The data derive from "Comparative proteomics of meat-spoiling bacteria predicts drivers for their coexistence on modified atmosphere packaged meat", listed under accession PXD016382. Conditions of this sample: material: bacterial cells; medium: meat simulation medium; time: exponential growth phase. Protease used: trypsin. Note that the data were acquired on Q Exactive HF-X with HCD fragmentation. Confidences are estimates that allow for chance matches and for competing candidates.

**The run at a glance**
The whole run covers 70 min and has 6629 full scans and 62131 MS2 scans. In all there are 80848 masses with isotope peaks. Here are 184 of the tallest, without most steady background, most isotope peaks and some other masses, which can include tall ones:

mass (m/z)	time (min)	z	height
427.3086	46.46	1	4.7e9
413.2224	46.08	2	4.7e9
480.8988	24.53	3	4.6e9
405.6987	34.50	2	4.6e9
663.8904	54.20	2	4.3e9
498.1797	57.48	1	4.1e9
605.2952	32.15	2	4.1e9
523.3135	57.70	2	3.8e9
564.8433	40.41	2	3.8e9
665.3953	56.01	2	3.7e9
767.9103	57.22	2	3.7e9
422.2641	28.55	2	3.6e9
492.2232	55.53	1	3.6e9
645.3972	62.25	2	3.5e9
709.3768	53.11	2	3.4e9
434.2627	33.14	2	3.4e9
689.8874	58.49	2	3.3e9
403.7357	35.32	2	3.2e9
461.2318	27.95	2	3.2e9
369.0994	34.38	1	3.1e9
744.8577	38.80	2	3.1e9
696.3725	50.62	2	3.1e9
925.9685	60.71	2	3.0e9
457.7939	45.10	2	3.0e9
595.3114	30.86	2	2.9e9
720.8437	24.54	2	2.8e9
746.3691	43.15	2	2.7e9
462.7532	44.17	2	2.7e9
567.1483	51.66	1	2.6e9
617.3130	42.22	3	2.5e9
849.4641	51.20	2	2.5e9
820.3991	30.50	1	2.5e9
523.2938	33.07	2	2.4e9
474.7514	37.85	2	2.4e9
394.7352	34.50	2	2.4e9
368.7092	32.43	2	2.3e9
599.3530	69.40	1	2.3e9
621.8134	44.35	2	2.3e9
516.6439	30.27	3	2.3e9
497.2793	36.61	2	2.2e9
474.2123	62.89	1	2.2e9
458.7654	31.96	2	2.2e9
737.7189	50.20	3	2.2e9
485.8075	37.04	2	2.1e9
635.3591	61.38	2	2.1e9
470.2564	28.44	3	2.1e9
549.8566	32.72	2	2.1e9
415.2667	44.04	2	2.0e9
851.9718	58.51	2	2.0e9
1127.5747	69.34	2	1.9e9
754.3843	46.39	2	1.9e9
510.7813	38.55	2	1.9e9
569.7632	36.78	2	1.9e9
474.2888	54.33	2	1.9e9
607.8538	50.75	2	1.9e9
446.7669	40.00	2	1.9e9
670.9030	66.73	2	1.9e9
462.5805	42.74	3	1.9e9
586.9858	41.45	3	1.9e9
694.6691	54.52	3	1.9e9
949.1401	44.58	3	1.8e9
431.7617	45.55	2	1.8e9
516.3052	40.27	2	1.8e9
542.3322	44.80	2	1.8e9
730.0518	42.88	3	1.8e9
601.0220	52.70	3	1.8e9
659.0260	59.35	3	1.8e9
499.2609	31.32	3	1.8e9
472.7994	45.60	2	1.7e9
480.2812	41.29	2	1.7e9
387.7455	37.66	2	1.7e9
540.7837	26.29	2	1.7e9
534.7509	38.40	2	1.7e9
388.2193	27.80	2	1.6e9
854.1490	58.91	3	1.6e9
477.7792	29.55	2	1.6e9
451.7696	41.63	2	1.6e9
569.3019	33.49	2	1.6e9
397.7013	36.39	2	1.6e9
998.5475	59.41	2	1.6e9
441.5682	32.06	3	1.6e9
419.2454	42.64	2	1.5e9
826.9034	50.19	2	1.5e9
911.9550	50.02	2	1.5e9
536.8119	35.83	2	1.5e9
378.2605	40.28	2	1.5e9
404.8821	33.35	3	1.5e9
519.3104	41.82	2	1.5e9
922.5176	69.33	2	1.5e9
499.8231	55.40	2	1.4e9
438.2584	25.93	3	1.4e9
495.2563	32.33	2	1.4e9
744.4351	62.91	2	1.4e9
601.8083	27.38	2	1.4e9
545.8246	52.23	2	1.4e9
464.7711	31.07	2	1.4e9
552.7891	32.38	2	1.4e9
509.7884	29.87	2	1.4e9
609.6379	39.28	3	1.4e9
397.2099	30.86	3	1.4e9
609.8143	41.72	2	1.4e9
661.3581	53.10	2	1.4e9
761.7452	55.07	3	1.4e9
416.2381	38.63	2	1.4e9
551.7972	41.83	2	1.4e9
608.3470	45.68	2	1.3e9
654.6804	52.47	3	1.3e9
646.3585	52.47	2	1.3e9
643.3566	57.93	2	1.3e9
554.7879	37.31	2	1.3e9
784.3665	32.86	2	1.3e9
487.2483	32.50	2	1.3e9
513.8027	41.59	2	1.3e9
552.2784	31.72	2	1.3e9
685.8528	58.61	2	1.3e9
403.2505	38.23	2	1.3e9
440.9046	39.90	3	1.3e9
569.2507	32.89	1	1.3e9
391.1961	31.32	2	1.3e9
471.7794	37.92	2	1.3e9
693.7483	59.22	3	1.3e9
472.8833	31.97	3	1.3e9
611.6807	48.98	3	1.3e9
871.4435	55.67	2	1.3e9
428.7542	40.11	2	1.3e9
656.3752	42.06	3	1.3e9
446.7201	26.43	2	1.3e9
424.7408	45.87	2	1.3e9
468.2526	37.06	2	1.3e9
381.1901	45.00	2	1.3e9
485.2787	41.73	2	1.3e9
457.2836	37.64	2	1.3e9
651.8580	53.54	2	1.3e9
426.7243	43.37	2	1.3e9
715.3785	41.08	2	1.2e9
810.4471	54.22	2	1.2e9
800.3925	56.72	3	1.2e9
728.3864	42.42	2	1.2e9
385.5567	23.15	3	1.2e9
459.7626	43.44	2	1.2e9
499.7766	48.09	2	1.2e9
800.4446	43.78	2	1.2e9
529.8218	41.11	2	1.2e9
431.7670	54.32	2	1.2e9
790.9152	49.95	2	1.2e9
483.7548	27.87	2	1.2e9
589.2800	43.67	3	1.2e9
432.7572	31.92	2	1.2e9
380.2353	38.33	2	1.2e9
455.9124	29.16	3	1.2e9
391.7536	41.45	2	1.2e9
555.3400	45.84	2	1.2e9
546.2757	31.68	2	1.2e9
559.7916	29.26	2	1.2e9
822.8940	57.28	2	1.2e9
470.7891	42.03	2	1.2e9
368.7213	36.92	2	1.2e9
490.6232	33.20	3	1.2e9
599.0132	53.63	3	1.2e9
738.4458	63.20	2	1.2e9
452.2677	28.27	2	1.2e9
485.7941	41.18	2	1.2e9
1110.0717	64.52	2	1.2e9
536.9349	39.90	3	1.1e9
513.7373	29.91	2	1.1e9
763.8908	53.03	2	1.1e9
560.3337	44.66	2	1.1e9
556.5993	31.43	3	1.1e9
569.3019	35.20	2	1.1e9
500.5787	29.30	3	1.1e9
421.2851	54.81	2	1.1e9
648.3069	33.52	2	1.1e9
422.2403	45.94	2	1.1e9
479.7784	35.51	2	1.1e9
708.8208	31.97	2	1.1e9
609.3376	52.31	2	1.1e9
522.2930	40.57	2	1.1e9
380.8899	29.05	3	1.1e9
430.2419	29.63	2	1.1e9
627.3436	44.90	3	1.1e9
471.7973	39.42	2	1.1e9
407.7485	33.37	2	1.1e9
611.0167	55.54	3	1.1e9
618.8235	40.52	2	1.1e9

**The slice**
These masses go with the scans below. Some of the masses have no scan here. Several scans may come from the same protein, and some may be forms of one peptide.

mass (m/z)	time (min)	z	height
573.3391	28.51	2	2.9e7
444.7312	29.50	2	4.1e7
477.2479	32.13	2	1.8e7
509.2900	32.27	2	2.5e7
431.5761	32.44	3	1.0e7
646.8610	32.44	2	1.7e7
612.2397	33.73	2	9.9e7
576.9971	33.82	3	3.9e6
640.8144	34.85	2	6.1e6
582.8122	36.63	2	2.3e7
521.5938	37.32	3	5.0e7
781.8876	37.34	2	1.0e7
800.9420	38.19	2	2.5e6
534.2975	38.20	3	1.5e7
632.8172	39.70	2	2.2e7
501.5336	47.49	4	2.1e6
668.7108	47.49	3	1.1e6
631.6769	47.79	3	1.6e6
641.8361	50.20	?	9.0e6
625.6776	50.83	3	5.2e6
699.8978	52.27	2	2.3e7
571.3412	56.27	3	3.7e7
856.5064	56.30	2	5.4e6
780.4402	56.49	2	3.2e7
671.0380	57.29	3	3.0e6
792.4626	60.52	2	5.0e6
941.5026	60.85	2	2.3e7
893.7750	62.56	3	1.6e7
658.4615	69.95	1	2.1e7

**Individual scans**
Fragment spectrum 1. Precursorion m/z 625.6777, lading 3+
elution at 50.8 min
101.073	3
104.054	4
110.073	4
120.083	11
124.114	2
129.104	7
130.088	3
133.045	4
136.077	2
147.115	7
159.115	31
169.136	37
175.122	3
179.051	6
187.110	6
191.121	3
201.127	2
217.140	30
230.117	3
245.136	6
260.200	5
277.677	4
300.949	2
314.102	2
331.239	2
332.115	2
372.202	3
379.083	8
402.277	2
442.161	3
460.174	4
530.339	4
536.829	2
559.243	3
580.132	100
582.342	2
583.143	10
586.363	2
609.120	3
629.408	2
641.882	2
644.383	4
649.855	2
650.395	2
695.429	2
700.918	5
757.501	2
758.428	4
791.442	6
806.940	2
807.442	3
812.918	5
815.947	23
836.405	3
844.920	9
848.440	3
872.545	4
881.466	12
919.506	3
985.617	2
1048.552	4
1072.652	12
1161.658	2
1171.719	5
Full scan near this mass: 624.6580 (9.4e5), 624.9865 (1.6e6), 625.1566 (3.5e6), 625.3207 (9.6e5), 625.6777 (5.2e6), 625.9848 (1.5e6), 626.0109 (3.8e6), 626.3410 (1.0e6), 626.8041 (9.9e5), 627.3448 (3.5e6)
Peak identities: imm. Q 101.07; imm. M 104.05; y(1)-H2O 129.10; y(1)-NH3 130.09; y(1) 147.12; a(2) 217.14; b(2) 245.14; y(2) 260.20; internal DDT-H2O 314.10; y(3) 331.24; internal DDT 332.12; y(4) 402.28; internal DDTQ 460.17; y(5) 530.34; y(10)++ 536.83; y(11)++ 586.36; y(6) 629.41; y(12)-NH3++ 641.88; y(12)++ 650.40; y(13)++ 700.92; y(7) 757.50; y(14)++ 758.43; y(15)-H2O++ 806.94; y(15)-NH3++ 807.44; y(15)++ 815.95; y(16)++ 881.47; y(9) 985.62; y(10) 1072.65; y(11) 1171.72
Candidate sequences:
#1 LMDDTQVSIDKVQAALK, confident

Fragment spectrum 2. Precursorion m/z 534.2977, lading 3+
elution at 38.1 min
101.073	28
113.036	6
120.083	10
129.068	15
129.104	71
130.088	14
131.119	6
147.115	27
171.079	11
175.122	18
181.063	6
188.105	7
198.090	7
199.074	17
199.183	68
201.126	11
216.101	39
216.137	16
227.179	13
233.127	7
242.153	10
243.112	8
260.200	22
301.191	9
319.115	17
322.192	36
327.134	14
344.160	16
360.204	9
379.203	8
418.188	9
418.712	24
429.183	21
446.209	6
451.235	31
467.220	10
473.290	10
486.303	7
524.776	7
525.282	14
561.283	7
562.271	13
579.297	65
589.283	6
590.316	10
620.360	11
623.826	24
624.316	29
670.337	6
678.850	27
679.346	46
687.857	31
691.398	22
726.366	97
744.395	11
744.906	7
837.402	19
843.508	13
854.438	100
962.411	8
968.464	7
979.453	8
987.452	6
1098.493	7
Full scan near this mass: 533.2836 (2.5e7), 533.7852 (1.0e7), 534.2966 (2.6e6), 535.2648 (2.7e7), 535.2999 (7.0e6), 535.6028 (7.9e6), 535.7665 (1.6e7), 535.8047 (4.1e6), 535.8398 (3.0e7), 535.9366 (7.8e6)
Peak identities: imm. Q 101.07; y(1)-H2O 129.10; y(1)-NH3 130.09; y(1) 147.12; a(2) 199.18; b(2) 227.18; y(2) 260.20; y(10)++ 623.83; y(11)-H2O++ 678.85; y(11)-NH3++ 679.35; y(11)++ 687.86; y(12)++ 744.40
Candidate sequences:
#1 LIQSEEENRLEIK, fairly confident
Likely also present: TNQFQEFR/2 at m/z 535.27, with y(1) 175.12; b(2) 216.10; y(2) 322.19; b(3) 344.16; y(3) 451.24; y(4) 579.30; y(5) 726.37

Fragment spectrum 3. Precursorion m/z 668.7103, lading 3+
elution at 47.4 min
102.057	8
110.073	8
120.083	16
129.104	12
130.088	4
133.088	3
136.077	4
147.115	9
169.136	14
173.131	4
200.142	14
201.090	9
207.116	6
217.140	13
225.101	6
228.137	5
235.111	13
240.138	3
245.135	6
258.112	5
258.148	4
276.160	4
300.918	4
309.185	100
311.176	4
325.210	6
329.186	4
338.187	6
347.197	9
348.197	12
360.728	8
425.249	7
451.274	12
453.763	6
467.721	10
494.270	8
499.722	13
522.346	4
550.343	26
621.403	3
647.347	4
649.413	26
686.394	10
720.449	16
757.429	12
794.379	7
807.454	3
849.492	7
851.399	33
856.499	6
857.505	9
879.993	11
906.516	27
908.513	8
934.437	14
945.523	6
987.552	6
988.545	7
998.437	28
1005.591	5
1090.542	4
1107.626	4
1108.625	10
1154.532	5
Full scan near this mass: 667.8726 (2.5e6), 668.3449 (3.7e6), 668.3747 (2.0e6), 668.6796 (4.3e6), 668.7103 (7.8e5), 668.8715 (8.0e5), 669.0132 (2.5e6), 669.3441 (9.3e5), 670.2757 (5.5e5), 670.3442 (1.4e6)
Peak identities: nothing assigned
Candidate sequences: not identified

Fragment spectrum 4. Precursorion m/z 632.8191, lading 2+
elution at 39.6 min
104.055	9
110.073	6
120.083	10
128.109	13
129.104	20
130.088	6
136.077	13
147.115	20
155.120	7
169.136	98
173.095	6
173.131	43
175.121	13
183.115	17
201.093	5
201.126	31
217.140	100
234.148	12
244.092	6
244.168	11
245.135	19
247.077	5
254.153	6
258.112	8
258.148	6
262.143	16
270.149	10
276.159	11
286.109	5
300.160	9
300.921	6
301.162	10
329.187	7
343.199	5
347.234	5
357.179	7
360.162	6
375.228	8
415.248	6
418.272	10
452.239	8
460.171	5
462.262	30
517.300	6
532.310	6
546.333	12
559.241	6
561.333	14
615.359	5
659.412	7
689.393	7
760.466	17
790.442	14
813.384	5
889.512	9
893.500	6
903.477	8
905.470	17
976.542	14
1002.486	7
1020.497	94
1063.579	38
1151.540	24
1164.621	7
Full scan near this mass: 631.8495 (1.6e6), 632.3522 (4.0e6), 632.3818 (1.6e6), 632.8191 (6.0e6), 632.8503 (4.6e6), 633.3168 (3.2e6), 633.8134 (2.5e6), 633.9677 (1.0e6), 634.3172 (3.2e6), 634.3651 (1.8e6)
Relative to scan 1, the neutral mass is about 610.39 Da lighter. The peaks in common include scan 1's b(2) and y(1). Moved by the same mass: that scan's y(9) to 375.23 (y(3) here), y(10) to 462.26 (y(4) here), y(11) to 561.33 (y(5) here).
Peak identities: imm. M 104.06; y(1)-H2O 129.10; y(1)-NH3 130.09; y(1) 147.12; a(2) 217.14; b(2) 245.14; y(2) 262.14; internal TQV 329.19; b(3) 360.16; y(3) 375.23; internal DDTQ 460.17; y(4) 462.26; y(5) 561.33; y(6) 689.39; y(7) 790.44; y(8) 905.47; y(9)-H2O 1002.49; y(9) 1020.50; y(10) 1151.54
Candidate sequences:
#1 LMDDTQVSIDK, confident
Likely also present: VTSSETIQALSK/2 at m/z 632.36, with b(2) 201.13; y(2) 234.15; y(3) 347.23; y(4) 418.27; y(5) 546.33; y(7) 760.47; y(8) 889.51; y(9) 976.54; y(10) 1063.58; y(11) 1164.62

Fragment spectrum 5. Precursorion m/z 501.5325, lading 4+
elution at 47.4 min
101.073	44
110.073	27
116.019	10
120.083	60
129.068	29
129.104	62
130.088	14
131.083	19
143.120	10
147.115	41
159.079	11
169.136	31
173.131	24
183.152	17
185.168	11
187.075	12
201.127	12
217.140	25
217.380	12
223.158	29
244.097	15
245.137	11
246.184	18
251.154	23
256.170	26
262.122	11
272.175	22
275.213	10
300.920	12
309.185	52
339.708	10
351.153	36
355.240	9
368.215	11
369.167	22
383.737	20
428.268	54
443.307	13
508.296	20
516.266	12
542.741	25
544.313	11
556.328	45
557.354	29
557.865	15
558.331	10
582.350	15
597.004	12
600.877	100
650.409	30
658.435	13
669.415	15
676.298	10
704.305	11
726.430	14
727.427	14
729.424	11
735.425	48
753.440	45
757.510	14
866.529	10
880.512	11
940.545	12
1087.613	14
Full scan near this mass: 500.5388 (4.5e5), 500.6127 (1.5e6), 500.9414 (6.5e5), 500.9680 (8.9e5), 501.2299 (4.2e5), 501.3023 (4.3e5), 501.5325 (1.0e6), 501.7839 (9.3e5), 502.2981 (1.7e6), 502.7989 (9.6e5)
Relative to scan 1, the neutral mass is about 128.09 Da heavier. Shared peaks include scan 1's b(2) and y(1). Shifted by that mass, divided by the ion's charge: that scan's y(5) to 658.44 (y(6) here), y(6) to 757.51 (y(7) here), y(10)++ to 600.88 (y(11)++ here), y(11)++ to 650.41 (y(12)++ here).
Peak identities: imm. Q 101.07; y(1)-H2O 129.10; y(1)-NH3 130.09; y(1) 147.12; a(2) 217.14; b(2) 245.14; y(2) 275.21; y(8)++ 443.31; y(10)++ 557.35; y(11)++ 600.88; y(12)++ 650.41; y(6) 658.44; b(6) 704.31; y(7) 757.51
Candidate sequences:
#1 LMDDTQVSIDKVQAALKK, fairly confident
Likely also present: HVTIGLGGPLQGVPR/3 at m/z 500.97, with y(2) 272.18; y(4) 428.27; b(5) 508.30; y(5) 556.33; y(6) 669.42; b(8) 735.43; y(9) 880.51

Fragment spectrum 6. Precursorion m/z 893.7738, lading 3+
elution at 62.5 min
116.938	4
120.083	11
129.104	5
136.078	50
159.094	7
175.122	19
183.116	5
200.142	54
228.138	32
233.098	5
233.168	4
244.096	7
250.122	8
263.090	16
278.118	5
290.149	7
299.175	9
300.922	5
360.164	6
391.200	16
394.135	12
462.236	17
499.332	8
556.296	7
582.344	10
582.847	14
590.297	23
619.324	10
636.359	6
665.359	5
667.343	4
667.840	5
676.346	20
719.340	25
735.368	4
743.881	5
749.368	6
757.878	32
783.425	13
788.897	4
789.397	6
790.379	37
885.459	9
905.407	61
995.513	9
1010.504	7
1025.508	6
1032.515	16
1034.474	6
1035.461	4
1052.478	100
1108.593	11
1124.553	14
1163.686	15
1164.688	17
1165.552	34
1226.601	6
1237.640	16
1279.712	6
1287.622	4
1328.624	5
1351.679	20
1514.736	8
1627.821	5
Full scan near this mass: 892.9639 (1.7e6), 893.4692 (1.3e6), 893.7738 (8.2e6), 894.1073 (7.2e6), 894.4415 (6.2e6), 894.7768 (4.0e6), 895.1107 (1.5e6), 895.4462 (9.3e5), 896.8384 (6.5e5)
Peak identities: imm. F 120.08; imm. Y 136.08; y(1) 175.12; a(2) 200.14; b(2) 228.14; internal EN 244.10; internal NY-CO 250.12; internal NY 278.12; y(2) 290.15; b(3) 299.18; y(3) 391.20; y(4) 462.24; y(5) 590.30; b(11)++ 619.32; b(6) 636.36; b(12)-H2O++ 667.34; b(12)-H2O++ isotope 667.84; b(12)++ 676.35; y(6) 719.34; b(13)-NH3++ 749.37; b(13)++ 757.88; b(7) 783.43; y(7) 790.38; y(8) 905.41; b(9) 995.51; y(9)-H2O 1034.47; y(9)-NH3 1035.46; y(9) 1052.48; b(10) 1108.59; y(10) 1165.55; y(21)++ 1226.60; b(11) 1237.64; y(11) 1328.62; b(12) 1351.68; b(13) 1514.74; b(14) 1627.82
Candidate sequences:
#1 NIATVHFPDIENYLFDAEQATDR, confident

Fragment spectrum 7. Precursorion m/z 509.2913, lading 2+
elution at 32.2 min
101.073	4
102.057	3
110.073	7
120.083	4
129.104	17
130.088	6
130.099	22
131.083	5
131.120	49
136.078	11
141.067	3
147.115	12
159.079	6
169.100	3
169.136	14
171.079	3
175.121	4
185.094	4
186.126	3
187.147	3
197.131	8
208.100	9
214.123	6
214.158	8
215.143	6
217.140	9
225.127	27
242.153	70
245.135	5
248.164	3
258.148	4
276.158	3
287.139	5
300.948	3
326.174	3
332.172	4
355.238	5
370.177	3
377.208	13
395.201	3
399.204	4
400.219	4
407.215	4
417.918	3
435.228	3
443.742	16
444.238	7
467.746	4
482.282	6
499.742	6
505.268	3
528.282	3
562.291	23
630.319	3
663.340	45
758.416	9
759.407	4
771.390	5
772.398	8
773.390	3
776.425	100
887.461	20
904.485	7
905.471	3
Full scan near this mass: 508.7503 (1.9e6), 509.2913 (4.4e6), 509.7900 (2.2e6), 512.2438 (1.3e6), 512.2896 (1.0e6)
Peak identities: imm. Q 101.07; imm. E 102.06; y(1)-H2O 129.10; y(1)-NH3 130.09; internal TG-CO 131.08; internal TG-H2O 141.07; y(1) 147.12; internal TG 159.08; internal LT-CO 187.15; internal LT-H2O 197.13; a(2) 214.16; internal LT 215.14; b(2)-NH3 225.13; b(2) 242.15; y(2)-H2O 258.15; y(2) 276.16; internal TGQ 287.14; y(6)++ 332.17; b(3) 355.24; y(3) 377.21; y(8)-H2O++ 443.74; y(8)-NH3++ 444.24; y(4) 505.27; y(5) 562.29; y(6) 663.34; y(7)-H2O 758.42; y(7) 776.43; y(8)-NH3 887.46; y(8) 904.49
Candidate sequences:
#1 LQLTGQTEK, confident

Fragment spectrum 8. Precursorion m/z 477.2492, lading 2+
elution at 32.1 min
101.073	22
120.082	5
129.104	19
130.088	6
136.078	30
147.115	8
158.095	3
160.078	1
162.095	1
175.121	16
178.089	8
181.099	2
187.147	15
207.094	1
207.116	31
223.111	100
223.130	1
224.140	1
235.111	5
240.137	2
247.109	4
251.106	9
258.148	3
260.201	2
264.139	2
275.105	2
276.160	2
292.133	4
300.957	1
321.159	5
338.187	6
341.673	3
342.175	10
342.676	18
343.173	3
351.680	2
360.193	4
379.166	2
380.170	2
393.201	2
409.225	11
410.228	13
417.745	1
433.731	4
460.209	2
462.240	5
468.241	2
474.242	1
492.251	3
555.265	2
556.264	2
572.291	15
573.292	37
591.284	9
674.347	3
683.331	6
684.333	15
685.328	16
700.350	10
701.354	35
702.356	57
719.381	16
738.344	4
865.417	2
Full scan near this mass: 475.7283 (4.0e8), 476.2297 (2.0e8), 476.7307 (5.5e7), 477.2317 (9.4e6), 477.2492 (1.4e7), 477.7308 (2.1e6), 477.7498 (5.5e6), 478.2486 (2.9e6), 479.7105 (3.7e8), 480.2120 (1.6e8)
Peak identities: imm. F 120.08; y(1)-H2O 129.10; y(1)-NH3 130.09; y(1) 147.12; a(2) 207.12; b(2) 235.11; y(2)-H2O 258.15; y(2) 276.16; y(5)-NH3++ 351.68; y(5)++ 360.19; y(6)++ 433.73; y(3) 462.24; prec-H2O++ 468.24; b(4)-H2O 474.24; b(4) 492.25; y(4) 591.28; y(5)-NH3 702.36; y(5) 719.38
Candidate sequences:
#1 SFKEWEK, confident
Likely also present: SYQYAYR/2 at m/z 475.73, with y(1) 175.12; b(2) 251.11; y(2) 338.19; b(3) 379.17; y(3) 409.23; y(4) 572.29; y(5) 700.35

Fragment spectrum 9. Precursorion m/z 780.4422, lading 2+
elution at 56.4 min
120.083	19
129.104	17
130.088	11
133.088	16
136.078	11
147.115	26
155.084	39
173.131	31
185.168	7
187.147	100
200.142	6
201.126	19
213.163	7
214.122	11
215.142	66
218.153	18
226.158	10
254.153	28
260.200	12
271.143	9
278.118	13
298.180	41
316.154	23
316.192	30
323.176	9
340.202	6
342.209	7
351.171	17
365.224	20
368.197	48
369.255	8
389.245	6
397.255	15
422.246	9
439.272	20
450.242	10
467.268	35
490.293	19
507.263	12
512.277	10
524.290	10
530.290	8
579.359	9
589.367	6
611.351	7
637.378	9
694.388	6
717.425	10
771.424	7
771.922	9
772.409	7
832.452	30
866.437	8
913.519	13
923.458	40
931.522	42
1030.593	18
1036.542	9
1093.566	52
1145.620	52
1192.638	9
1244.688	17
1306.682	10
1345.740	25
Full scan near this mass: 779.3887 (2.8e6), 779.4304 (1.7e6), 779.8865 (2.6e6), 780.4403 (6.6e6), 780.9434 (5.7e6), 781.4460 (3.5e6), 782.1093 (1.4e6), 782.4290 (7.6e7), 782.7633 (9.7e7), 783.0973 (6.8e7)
Peak identities: y(1)-H2O 129.10; y(1)-NH3 130.09; y(1) 147.12; internal TV-CO 173.13; a(2) 187.15; internal TV 201.13; b(2) 215.14; y(2) 260.20; b(3)-H2O 298.18; internal TVD 316.15; b(3) 316.19; y(3) 389.25; y(4) 490.29; b(5)-H2O 512.28; b(5) 530.29; y(5) 589.37; b(6)-H2O 611.35; y(6) 717.43; prec-NH3++ 771.92; y(7) 832.45; y(8)-H2O 913.52; y(8) 931.52; y(9) 1030.59; y(10) 1145.62; y(11) 1244.69; y(12) 1345.74
Candidate sequences:
#1 TLTVDVVDQVTELK, confident

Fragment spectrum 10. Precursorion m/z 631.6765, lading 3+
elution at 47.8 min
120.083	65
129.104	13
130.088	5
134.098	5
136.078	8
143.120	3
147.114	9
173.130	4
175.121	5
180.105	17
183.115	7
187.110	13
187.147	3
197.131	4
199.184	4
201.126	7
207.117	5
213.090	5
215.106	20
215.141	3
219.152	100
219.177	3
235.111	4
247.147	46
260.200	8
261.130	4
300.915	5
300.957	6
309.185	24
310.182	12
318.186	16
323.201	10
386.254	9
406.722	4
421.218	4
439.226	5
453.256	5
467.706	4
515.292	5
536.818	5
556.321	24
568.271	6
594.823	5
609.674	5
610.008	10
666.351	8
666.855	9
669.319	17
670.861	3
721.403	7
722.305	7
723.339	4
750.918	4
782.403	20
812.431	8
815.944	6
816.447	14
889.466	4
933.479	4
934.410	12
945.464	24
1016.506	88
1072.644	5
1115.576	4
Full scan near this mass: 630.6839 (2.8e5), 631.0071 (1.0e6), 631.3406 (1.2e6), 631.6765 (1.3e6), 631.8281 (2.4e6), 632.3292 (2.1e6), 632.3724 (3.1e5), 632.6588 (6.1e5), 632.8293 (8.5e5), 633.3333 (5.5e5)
Peak identities: y(1)-H2O 129.10; y(1)-NH3 130.09; y(1) 147.11; b(2)-CH4SO 197.13; y(2) 260.20; b(2) 261.13; y(10)++ 536.82; prec-CH4SO+++ 609.67; prec-CH4SO+++ isotope 610.01; y(15)++ 815.94; y(15)++ isotope 816.45; y(16)++ 889.47; y(10) 1072.64
Candidate sequences:
#1 LM[Oxidation]DDTQVSIDKVQAALK picked at isotope +2, tentative

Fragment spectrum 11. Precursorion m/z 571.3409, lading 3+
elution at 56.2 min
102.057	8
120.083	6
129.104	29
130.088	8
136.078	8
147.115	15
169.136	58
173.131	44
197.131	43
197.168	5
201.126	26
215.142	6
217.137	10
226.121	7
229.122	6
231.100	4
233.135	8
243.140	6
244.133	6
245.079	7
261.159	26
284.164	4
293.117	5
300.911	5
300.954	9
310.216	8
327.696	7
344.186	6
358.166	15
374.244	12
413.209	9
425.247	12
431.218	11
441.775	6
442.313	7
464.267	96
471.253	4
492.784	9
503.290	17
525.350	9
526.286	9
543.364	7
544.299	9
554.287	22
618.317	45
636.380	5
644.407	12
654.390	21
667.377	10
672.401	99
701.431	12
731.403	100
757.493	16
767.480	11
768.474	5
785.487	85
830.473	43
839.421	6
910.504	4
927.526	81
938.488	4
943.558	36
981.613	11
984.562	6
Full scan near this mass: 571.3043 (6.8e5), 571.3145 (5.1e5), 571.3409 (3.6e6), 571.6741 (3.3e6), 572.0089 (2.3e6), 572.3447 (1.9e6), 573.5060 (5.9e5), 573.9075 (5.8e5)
Peak identities: imm. E 102.06; y(1)-H2O 129.10; y(1)-NH3 130.09; y(1) 147.12; internal PV-CO 169.14; internal LS-CO 173.13; internal PV 197.13; internal LS 201.13; internal LT 215.14; internal ID 229.12; internal TE 231.10; y(4)-H2O++ 243.14; y(2)-NH3 244.13; internal DE 245.08; y(2) 261.16; internal IPV 310.22; b(6)-H2O++ 327.70; internal LTE 344.19; internal IDE 358.17; y(3) 374.24; internal PVID 425.25; internal SLTE 431.22; b(8)++ 441.78; y(8)++ 464.27; internal IDEI 471.25; y(4) 503.29; b(5)-H2O 525.35; internal PVIDE 554.29; y(5) 618.32; a(6) 644.41; b(6)-H2O 654.39; internal PVIDEI 667.38; b(6) 672.40; y(6) 731.40; a(7) 757.49; b(7)-H2O 767.48; b(7) 785.49; y(7) 830.47; y(8)-NH3 910.50; y(8) 927.53; b(9) 981.61
Candidate sequences:
#1 KLSLTEIPVIDEINK, confident

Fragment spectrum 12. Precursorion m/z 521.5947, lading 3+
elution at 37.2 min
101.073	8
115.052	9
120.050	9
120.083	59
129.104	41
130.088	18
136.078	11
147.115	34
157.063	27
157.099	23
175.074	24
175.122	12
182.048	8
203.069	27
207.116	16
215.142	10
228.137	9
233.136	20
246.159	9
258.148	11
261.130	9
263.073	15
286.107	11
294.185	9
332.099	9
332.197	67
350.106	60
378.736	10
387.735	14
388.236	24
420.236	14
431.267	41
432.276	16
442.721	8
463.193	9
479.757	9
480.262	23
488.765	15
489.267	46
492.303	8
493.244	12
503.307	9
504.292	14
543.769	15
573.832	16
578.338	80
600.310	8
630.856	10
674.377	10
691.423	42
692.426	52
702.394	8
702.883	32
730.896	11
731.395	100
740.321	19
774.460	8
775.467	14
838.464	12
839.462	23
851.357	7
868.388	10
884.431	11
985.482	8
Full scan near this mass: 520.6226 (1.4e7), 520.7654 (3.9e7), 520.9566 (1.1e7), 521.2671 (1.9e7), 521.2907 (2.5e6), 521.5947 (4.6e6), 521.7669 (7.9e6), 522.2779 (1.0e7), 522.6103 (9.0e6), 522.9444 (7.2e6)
Peak identities: imm. F 120.08; y(1) 175.12; a(2) 207.12; y(2) 246.16; y(8)++ 442.72; y(9)++ 493.24; y(10)++ 543.77; y(11)++ 600.31; y(8) 884.43; y(9) 985.48
Candidate sequences:
#1 FSELTTSGDHIEAR, fairly confident
Likely also present: SDM[Oxidation]IFVGQK/2 at m/z 520.76, with y(1) 147.12; b(2) 203.07; y(3) 332.20; b(3) 350.11; y(4) 431.27; b(4) 463.19; y(5) 578.34; y(6) 691.42; y(7) 838.46

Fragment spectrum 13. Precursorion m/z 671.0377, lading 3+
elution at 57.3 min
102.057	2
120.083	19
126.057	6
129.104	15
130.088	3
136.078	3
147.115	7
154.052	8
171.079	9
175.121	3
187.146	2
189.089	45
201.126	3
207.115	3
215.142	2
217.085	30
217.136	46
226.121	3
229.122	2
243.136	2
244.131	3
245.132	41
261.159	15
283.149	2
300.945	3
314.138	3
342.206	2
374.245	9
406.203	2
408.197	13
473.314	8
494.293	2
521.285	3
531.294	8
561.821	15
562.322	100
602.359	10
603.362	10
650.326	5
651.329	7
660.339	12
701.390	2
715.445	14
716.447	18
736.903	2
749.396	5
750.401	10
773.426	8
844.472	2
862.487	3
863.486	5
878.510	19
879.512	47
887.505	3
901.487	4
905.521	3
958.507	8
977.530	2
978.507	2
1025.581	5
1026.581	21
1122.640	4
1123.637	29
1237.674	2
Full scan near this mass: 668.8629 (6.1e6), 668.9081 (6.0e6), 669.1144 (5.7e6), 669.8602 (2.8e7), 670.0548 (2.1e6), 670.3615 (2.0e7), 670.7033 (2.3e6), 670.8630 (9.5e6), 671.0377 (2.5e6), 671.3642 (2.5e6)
Peak identities: imm. E 102.06; imm. F 120.08; y(1) 175.12; y(4) 531.29; y(5) 660.34; y(6) 773.43; b(8)-H2O 887.51; y(8) 901.49; b(8) 905.52; y(9) 958.51; b(12) 1237.67
Candidate sequences:
#1 KLLTQSFSFGGALENLER picked at isotope +1, fairly confident

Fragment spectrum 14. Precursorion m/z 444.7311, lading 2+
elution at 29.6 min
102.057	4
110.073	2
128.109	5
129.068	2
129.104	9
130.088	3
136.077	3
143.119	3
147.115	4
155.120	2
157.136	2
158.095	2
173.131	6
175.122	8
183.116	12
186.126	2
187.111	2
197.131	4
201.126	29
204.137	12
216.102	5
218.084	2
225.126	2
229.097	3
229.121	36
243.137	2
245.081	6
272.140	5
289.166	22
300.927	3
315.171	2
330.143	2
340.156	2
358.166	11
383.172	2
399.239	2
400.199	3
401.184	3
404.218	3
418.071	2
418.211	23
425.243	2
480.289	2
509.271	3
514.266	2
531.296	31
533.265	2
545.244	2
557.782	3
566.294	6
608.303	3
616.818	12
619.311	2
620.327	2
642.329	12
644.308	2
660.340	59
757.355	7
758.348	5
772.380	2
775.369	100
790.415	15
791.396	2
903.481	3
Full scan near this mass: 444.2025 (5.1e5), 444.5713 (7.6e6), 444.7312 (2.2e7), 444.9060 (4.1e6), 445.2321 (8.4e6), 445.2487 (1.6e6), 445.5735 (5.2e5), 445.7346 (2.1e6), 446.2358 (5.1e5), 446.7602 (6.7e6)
Peak identities: imm. E 102.06; y(1)-NH3 158.10; y(1) 175.12; a(2) 201.13; internal EL-H2O 225.13; b(2) 229.12; internal EL 243.14; internal DE 245.08; y(2)-NH3 272.14; y(2) 289.17; b(3)-H2O 340.16; b(3) 358.17; y(3)-H2O 400.20; y(3)-NH3 401.18; y(3) 418.21; y(4)-NH3 514.27; y(4) 531.30; y(5)-H2O 642.33; y(5) 660.34; y(6)-H2O 757.36; y(6)-NH3 758.35; y(6) 775.37
Candidate sequences:
#1 IDELENR, confident

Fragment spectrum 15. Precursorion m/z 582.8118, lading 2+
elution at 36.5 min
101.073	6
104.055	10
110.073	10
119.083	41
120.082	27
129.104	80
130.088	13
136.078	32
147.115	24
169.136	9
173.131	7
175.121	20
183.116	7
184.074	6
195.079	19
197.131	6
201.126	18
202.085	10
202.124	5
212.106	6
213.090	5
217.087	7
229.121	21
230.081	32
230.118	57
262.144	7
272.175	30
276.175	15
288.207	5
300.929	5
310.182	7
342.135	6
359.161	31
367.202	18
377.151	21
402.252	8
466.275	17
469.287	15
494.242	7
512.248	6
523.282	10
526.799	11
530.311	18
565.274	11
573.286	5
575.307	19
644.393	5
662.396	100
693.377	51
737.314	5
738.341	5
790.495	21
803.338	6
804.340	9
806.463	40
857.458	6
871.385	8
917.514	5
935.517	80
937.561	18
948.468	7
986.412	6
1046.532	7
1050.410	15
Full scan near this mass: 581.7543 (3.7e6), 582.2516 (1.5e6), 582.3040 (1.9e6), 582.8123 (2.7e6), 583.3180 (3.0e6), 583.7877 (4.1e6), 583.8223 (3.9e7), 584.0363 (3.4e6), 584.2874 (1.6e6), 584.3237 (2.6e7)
Peak identities: imm. Q 101.07; imm. Y 136.08; y(1) 175.12; a(2) 202.12; b(2)-H2O 212.11; b(2)-NH3 213.09; b(2) 230.12; y(2) 288.21; b(3)-NH3 342.14; b(3) 359.16; y(3) 402.25; y(8)-H2O++ 523.28; y(4) 530.31; y(5) 693.38; y(6) 806.46; y(8)-NH3 1046.53
Candidate sequences:
#1 TQEIYQNIR, confident

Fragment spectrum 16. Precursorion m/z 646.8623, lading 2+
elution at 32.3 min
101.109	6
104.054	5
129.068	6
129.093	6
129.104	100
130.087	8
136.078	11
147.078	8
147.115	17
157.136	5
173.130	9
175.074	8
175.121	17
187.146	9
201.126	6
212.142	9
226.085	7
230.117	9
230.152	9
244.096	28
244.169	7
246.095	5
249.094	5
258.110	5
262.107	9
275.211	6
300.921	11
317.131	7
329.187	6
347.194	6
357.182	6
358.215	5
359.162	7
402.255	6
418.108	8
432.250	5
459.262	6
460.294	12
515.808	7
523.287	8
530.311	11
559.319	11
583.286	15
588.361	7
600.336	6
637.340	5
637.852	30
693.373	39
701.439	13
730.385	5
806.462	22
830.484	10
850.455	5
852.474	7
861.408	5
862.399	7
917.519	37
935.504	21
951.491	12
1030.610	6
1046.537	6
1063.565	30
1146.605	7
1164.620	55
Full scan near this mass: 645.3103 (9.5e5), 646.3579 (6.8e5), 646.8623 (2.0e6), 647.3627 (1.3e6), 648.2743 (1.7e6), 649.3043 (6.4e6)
Compared with scan 15, the neutral mass is about 128.10 Da heavier. Recurring here: scan 15's y(1), y(3), y(4), y(5) and y(6). Shifted by that mass: scan 15's b(2) to 358.22 (b(3) here).
Peak identities: a(1) 101.11; imm. Y 136.08; y(1) 175.12; b(2)-H2O 212.14; b(2) 230.15; y(5)++ 347.19; b(3) 358.22; internal TQE 359.16; y(3) 402.26; y(8)-H2O++ 523.29; y(4) 530.31; b(5) 600.34; prec-H2O++ 637.85; y(5) 693.37; y(6) 806.46; y(7) 935.50; y(8)-NH3 1046.54; y(8) 1063.57; y(9)-H2O 1146.61; y(9) 1164.62
Candidate sequences:
#1 KTQEIYQNIR, confident

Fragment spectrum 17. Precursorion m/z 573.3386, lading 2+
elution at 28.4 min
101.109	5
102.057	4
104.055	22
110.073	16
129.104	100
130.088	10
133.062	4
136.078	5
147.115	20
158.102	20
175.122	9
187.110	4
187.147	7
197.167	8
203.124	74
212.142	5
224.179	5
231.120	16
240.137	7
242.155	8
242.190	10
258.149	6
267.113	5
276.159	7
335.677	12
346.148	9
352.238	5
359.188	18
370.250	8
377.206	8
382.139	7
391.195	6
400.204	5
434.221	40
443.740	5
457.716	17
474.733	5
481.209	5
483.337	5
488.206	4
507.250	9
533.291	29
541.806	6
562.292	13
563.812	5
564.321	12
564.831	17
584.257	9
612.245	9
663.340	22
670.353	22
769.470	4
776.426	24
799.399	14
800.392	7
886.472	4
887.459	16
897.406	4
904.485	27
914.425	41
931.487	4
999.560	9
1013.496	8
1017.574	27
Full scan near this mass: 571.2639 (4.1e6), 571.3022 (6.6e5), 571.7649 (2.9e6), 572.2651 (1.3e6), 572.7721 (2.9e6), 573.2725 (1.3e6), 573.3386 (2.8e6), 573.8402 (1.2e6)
Compared with scan 7, this peptide measures about 128.09 Da heavier. Recurring here: scan 7's y(1), y(2), y(3), y(5), y(6), y(7) and y(8). Shifted by that mass: scan 7's b(2) to 370.25 (b(3) here), b(3) to 483.34 (b(4) here).
Peak identities: a(1) 101.11; imm. E 102.06; y(1)-H2O 129.10; y(1)-NH3 130.09; y(1) 147.12; b(2)-H2O 224.18; b(2) 242.19; y(2)-H2O 258.15; y(2) 276.16; b(3)-H2O 352.24; b(3) 370.25; y(3) 377.21; y(8)-H2O++ 443.74; b(4) 483.34; y(5) 562.29; prec-NH3++ 564.83; y(6) 663.34; b(7) 769.47; y(7) 776.43; y(8)-H2O 886.47; y(8)-NH3 887.46; y(8) 904.49; b(9) 999.56; y(9) 1017.57
Candidate sequences:
#1 KLQLTGQTEK, confident

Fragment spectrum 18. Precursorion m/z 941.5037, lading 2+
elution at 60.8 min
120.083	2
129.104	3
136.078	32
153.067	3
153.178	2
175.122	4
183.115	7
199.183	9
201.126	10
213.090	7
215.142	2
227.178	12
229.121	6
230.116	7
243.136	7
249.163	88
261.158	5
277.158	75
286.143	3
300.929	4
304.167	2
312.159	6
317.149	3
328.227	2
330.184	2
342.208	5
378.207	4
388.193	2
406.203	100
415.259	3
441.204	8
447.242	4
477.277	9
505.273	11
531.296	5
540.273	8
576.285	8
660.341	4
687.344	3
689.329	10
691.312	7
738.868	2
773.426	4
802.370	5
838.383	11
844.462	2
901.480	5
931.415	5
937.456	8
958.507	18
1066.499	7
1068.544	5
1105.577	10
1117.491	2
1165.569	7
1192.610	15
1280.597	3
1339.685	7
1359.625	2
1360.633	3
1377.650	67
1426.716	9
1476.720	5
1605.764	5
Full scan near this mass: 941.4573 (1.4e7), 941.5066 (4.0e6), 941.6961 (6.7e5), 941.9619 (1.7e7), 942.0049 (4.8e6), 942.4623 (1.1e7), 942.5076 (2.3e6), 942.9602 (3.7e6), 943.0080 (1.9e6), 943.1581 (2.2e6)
Peak identities: imm. F 120.08; y(1) 175.12; a(2) 199.18; b(2) 227.18; y(2) 304.17; b(3) 328.23; y(4) 531.30; y(5) 660.34; y(6) 773.43; y(7) 844.46; y(8) 901.48; y(9) 958.51; y(10) 1105.58; y(11) 1192.61; y(12) 1339.69; y(13) 1426.72
Candidate sequences:
#1 LLTQSFSFGGALENLER, confident

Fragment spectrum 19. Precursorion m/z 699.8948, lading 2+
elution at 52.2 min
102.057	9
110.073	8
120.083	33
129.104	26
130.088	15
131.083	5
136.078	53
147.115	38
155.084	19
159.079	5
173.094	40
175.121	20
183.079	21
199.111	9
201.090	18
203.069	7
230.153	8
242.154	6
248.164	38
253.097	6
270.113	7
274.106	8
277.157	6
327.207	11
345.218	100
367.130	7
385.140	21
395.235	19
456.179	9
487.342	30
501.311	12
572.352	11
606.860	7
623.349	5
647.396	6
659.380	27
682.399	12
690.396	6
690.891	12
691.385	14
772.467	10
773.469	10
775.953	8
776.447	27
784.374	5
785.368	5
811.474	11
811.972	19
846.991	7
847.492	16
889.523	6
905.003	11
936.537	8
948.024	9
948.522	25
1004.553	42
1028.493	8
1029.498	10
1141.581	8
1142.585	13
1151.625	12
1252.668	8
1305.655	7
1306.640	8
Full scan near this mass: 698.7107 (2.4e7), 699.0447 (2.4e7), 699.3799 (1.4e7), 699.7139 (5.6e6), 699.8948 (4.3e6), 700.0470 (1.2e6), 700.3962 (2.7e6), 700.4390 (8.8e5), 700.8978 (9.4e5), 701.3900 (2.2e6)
Peak identities: imm. E 102.06; imm. F 120.08; y(1)-H2O 129.10; y(1)-NH3 130.09; imm. Y 136.08; y(1) 147.12; y(2)-H2O 230.15; y(2) 248.16; y(3) 395.24; y(5) 623.35; b(5) 647.40; prec-H2O++ 690.89; prec-NH3++ 691.39; b(6) 776.45; b(7) 889.52; b(8) 1004.55; b(9) 1151.63; b(10) 1252.67
Candidate sequences:
#1 RLTYLELDFTK, confident
Likely also present: EASDAATRPFIYLSAGVPTK/3 at m/z 698.71, with b(2) 201.09; y(3) 345.22; y(5) 501.31; y(6) 572.35; y(7) 659.38; y(8) 772.47

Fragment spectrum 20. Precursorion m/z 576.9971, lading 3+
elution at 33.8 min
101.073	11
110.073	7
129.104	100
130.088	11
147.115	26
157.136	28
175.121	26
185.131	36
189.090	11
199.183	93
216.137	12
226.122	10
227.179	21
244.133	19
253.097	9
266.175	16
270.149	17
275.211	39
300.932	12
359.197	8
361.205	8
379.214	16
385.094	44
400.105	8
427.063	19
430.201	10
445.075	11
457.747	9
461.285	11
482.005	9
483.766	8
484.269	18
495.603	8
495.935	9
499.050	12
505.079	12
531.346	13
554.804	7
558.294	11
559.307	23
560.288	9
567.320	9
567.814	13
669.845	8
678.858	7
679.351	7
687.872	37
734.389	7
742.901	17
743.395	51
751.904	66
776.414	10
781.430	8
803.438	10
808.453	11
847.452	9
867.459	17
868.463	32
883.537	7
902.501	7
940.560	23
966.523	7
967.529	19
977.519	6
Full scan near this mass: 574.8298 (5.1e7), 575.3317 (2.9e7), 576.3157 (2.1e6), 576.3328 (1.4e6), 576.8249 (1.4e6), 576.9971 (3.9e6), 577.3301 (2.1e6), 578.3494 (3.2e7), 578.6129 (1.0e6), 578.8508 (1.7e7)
Against scan 2, the neutral mass is about 128.10 Da heavier. Shared peaks include that scan's b(2) and y(1). Moved by the same mass, divided by the ion's charge: scan 2's y(10)++ to 687.87 (y(11)++ here), y(11)++ to 751.90 (y(12)++ here), y(12)++ to 808.45 (y(13)++ here).
Peak identities: imm. Q 101.07; y(1)-H2O 129.10; y(1)-NH3 130.09; y(1) 147.12; a(2) 199.18; b(2) 227.18; y(2) 275.21; y(11)++ 687.87; y(12)-H2O++ 742.90; y(12)-NH3++ 743.40; y(12)++ 751.90; y(13)++ 808.45
Candidate sequences:
#1 LIQSEEENRLEIKK, fairly confident

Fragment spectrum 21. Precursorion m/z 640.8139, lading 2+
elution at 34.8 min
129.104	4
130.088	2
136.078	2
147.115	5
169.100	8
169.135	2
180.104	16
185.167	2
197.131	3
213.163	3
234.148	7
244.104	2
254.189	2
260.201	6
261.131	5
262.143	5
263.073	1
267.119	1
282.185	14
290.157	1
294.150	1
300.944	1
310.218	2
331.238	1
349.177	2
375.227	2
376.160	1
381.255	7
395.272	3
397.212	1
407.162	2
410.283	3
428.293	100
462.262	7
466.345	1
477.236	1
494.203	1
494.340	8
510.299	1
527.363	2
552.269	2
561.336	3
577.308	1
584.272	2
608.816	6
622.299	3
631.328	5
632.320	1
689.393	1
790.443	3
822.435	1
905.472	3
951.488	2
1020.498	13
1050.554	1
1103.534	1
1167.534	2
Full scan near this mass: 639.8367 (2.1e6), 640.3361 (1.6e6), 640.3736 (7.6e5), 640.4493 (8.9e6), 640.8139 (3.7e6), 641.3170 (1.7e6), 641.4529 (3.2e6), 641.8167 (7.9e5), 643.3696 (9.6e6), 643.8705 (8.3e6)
Compared with scan 4, the neutral mass is about 15.99 Da heavier. Recurring here: scan 4's y(2), y(3), y(4), y(5), y(6), y(7), y(8) and y(9). Moved by the same mass: that scan's b(2) to 261.13, b(3) to 376.16, y(10) to 1167.53.
Peak identities: y(1)-H2O 129.10; y(1)-NH3 130.09; y(1) 147.12; b(2)-CH4SO 197.13; b(2) 261.13; y(2) 262.14; y(3) 375.23; b(3) 376.16; y(4) 462.26; y(10)-CH4SO++ 552.27; y(5) 561.34; y(10)++ 584.27; prec-CH4SO++ 608.82; y(6) 689.39; y(7) 790.44; y(8) 905.47; y(9) 1020.50; y(10)-CH4SO 1103.53; y(10) 1167.53
Candidate sequences:
#1 LM[Oxidation]DDTQVSIDK, confident

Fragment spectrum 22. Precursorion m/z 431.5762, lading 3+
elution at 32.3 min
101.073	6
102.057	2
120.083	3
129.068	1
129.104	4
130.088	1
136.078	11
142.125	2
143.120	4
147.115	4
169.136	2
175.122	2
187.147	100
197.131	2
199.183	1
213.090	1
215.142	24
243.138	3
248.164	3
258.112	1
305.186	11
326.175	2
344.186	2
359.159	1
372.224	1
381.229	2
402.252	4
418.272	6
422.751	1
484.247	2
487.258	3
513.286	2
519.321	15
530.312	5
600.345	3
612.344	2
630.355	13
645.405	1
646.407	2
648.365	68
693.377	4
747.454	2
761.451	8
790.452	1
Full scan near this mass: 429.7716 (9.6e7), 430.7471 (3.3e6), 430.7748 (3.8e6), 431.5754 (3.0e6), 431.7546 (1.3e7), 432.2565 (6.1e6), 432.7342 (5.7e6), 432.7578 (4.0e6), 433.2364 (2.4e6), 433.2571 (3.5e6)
Same neutral mass as scan 16, at another charge and at about the same time. Recurring here: that scan's b(5), y(1), y(3), y(4) and y(5).
Peak identities: imm. Q 101.07; imm. E 102.06; imm. Y 136.08; y(1) 175.12; y(3) 402.25; b(4) 487.26; y(4)-NH3 513.29; y(4) 530.31; b(5) 600.35; y(5) 693.38
Candidate sequences:
#1 KTQEIYQNIR, fairly confident
Likely also present: TLETIGTK/2 at m/z 431.75, with y(1) 147.12; b(2) 215.14; y(2) 248.16; y(3) 305.19; b(3) 344.19; y(4) 418.27; y(5) 519.32; y(6) 648.37; y(7) 761.45

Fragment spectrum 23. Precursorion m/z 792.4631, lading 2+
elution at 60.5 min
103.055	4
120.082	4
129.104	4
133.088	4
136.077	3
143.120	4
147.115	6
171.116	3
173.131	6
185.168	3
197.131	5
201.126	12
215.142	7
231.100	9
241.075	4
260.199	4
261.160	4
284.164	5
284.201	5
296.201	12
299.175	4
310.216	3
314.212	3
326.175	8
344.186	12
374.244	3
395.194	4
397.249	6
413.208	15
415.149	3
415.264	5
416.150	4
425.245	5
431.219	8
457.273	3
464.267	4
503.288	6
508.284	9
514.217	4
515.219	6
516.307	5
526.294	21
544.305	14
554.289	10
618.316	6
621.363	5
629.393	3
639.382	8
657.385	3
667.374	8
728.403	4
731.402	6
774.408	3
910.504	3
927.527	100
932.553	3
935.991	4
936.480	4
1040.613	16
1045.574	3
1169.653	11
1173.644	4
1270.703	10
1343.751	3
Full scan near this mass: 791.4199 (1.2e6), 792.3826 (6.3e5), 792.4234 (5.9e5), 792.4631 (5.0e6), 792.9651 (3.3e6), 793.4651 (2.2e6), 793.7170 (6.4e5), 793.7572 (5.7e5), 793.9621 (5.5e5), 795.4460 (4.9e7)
Compared with scan 11, the neutral mass is about 128.09 Da lighter. The peaks in common include scan 11's y(1), y(2), y(3), y(4), y(5), y(6), y(8) and y(8)++. Shifted by that mass: that scan's b(6) to 544.31 (b(5) here), b(7) to 657.39 (b(6) here).
Peak identities: y(1)-H2O 129.10; y(1) 147.12; a(2) 173.13; internal PV 197.13; b(2) 201.13; internal LT 215.14; internal TE 231.10; y(2) 261.16; b(3)-H2O 296.20; internal IPV 310.22; b(3) 314.21; internal LTE-H2O 326.18; internal LTE 344.19; y(3) 374.24; b(4)-H2O 397.25; b(4) 415.26; internal PVID 425.25; internal SLTE 431.22; internal LTEI 457.27; y(8)++ 464.27; y(4) 503.29; a(5) 516.31; b(5)-H2O 526.29; b(5) 544.31; internal PVIDE 554.29; y(5) 618.32; a(6) 629.39; b(6)-H2O 639.38; b(6) 657.39; internal PVIDEI 667.37; y(6) 731.40; y(8)-NH3 910.50; y(8) 927.53; y(9) 1040.61; y(10) 1169.65; y(11) 1270.70
Candidate sequences:
#1 LSLTEIPVIDEINK, confident
Likely also present: IQGIGAGFIPEVLDR/2 at m/z 792.95, with b(3) 299.18; y(6) 728.40; y(9) 1045.57; y(11) 1173.64; y(13) 1343.75

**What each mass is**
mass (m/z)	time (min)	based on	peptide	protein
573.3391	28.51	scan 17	KLQLTGQTEK	ezrA
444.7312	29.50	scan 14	IDELENR	ezrA
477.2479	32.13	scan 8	SFKEWEK	ezrA
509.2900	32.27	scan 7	LQLTGQTEK	ezrA
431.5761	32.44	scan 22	KTQEIYQNIR	ezrA
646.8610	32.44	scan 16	KTQEIYQNIR	ezrA
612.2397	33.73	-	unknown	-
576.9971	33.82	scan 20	LIQSEEENRLEIKK	ezrA
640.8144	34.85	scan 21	LM[Oxidation]DDTQVSIDK	ezrA
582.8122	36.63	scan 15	TQEIYQNIR	ezrA
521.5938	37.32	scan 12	FSELTTSGDHIEAR	ezrA
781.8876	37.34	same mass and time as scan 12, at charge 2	FSELTTSGDHIEAR	ezrA
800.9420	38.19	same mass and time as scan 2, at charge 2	LIQSEEENRLEIK	ezrA
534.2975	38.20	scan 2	LIQSEEENRLEIK	ezrA
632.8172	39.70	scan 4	LMDDTQVSIDK	ezrA
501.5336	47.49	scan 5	LMDDTQVSIDKVQAALKK	ezrA
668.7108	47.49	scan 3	unknown	-
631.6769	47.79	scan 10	LM[Oxidation]DDTQVSIDKVQAALK picked at isotope +2 (uncertain)	ezrA, if the peptide is right
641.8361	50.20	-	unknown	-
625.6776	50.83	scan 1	LMDDTQVSIDKVQAALK	ezrA
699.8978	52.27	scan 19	RLTYLELDFTK	ezrA
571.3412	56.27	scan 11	KLSLTEIPVIDEINK	ezrA
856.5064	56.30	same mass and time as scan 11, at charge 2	KLSLTEIPVIDEINK	ezrA
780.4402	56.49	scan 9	TLTVDVVDQVTELK	ezrA
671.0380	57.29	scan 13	KLLTQSFSFGGALENLER picked at isotope +1	ezrA
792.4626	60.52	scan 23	LSLTEIPVIDEINK	ezrA
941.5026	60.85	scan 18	LLTQSFSFGGALENLER	ezrA
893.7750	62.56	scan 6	NIATVHFPDIENYLFDAEQATDR	ezrA
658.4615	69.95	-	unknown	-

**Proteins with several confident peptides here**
- Scans 1, 2, 4, 5, 6, 7, 8, 9, 11, 12, 13, 14, 15, 16, 17, 18, 19, 20, 21, 22 and 23: 19 peptides of Septation ring formation regulator EzrA (ezrA, A0AAW9JUH8). These scans cover residues 32-53, 56-72, 76-98, 114-154, 156-198 and 224-237 of its 571 residues. Scan 10 may belong here too.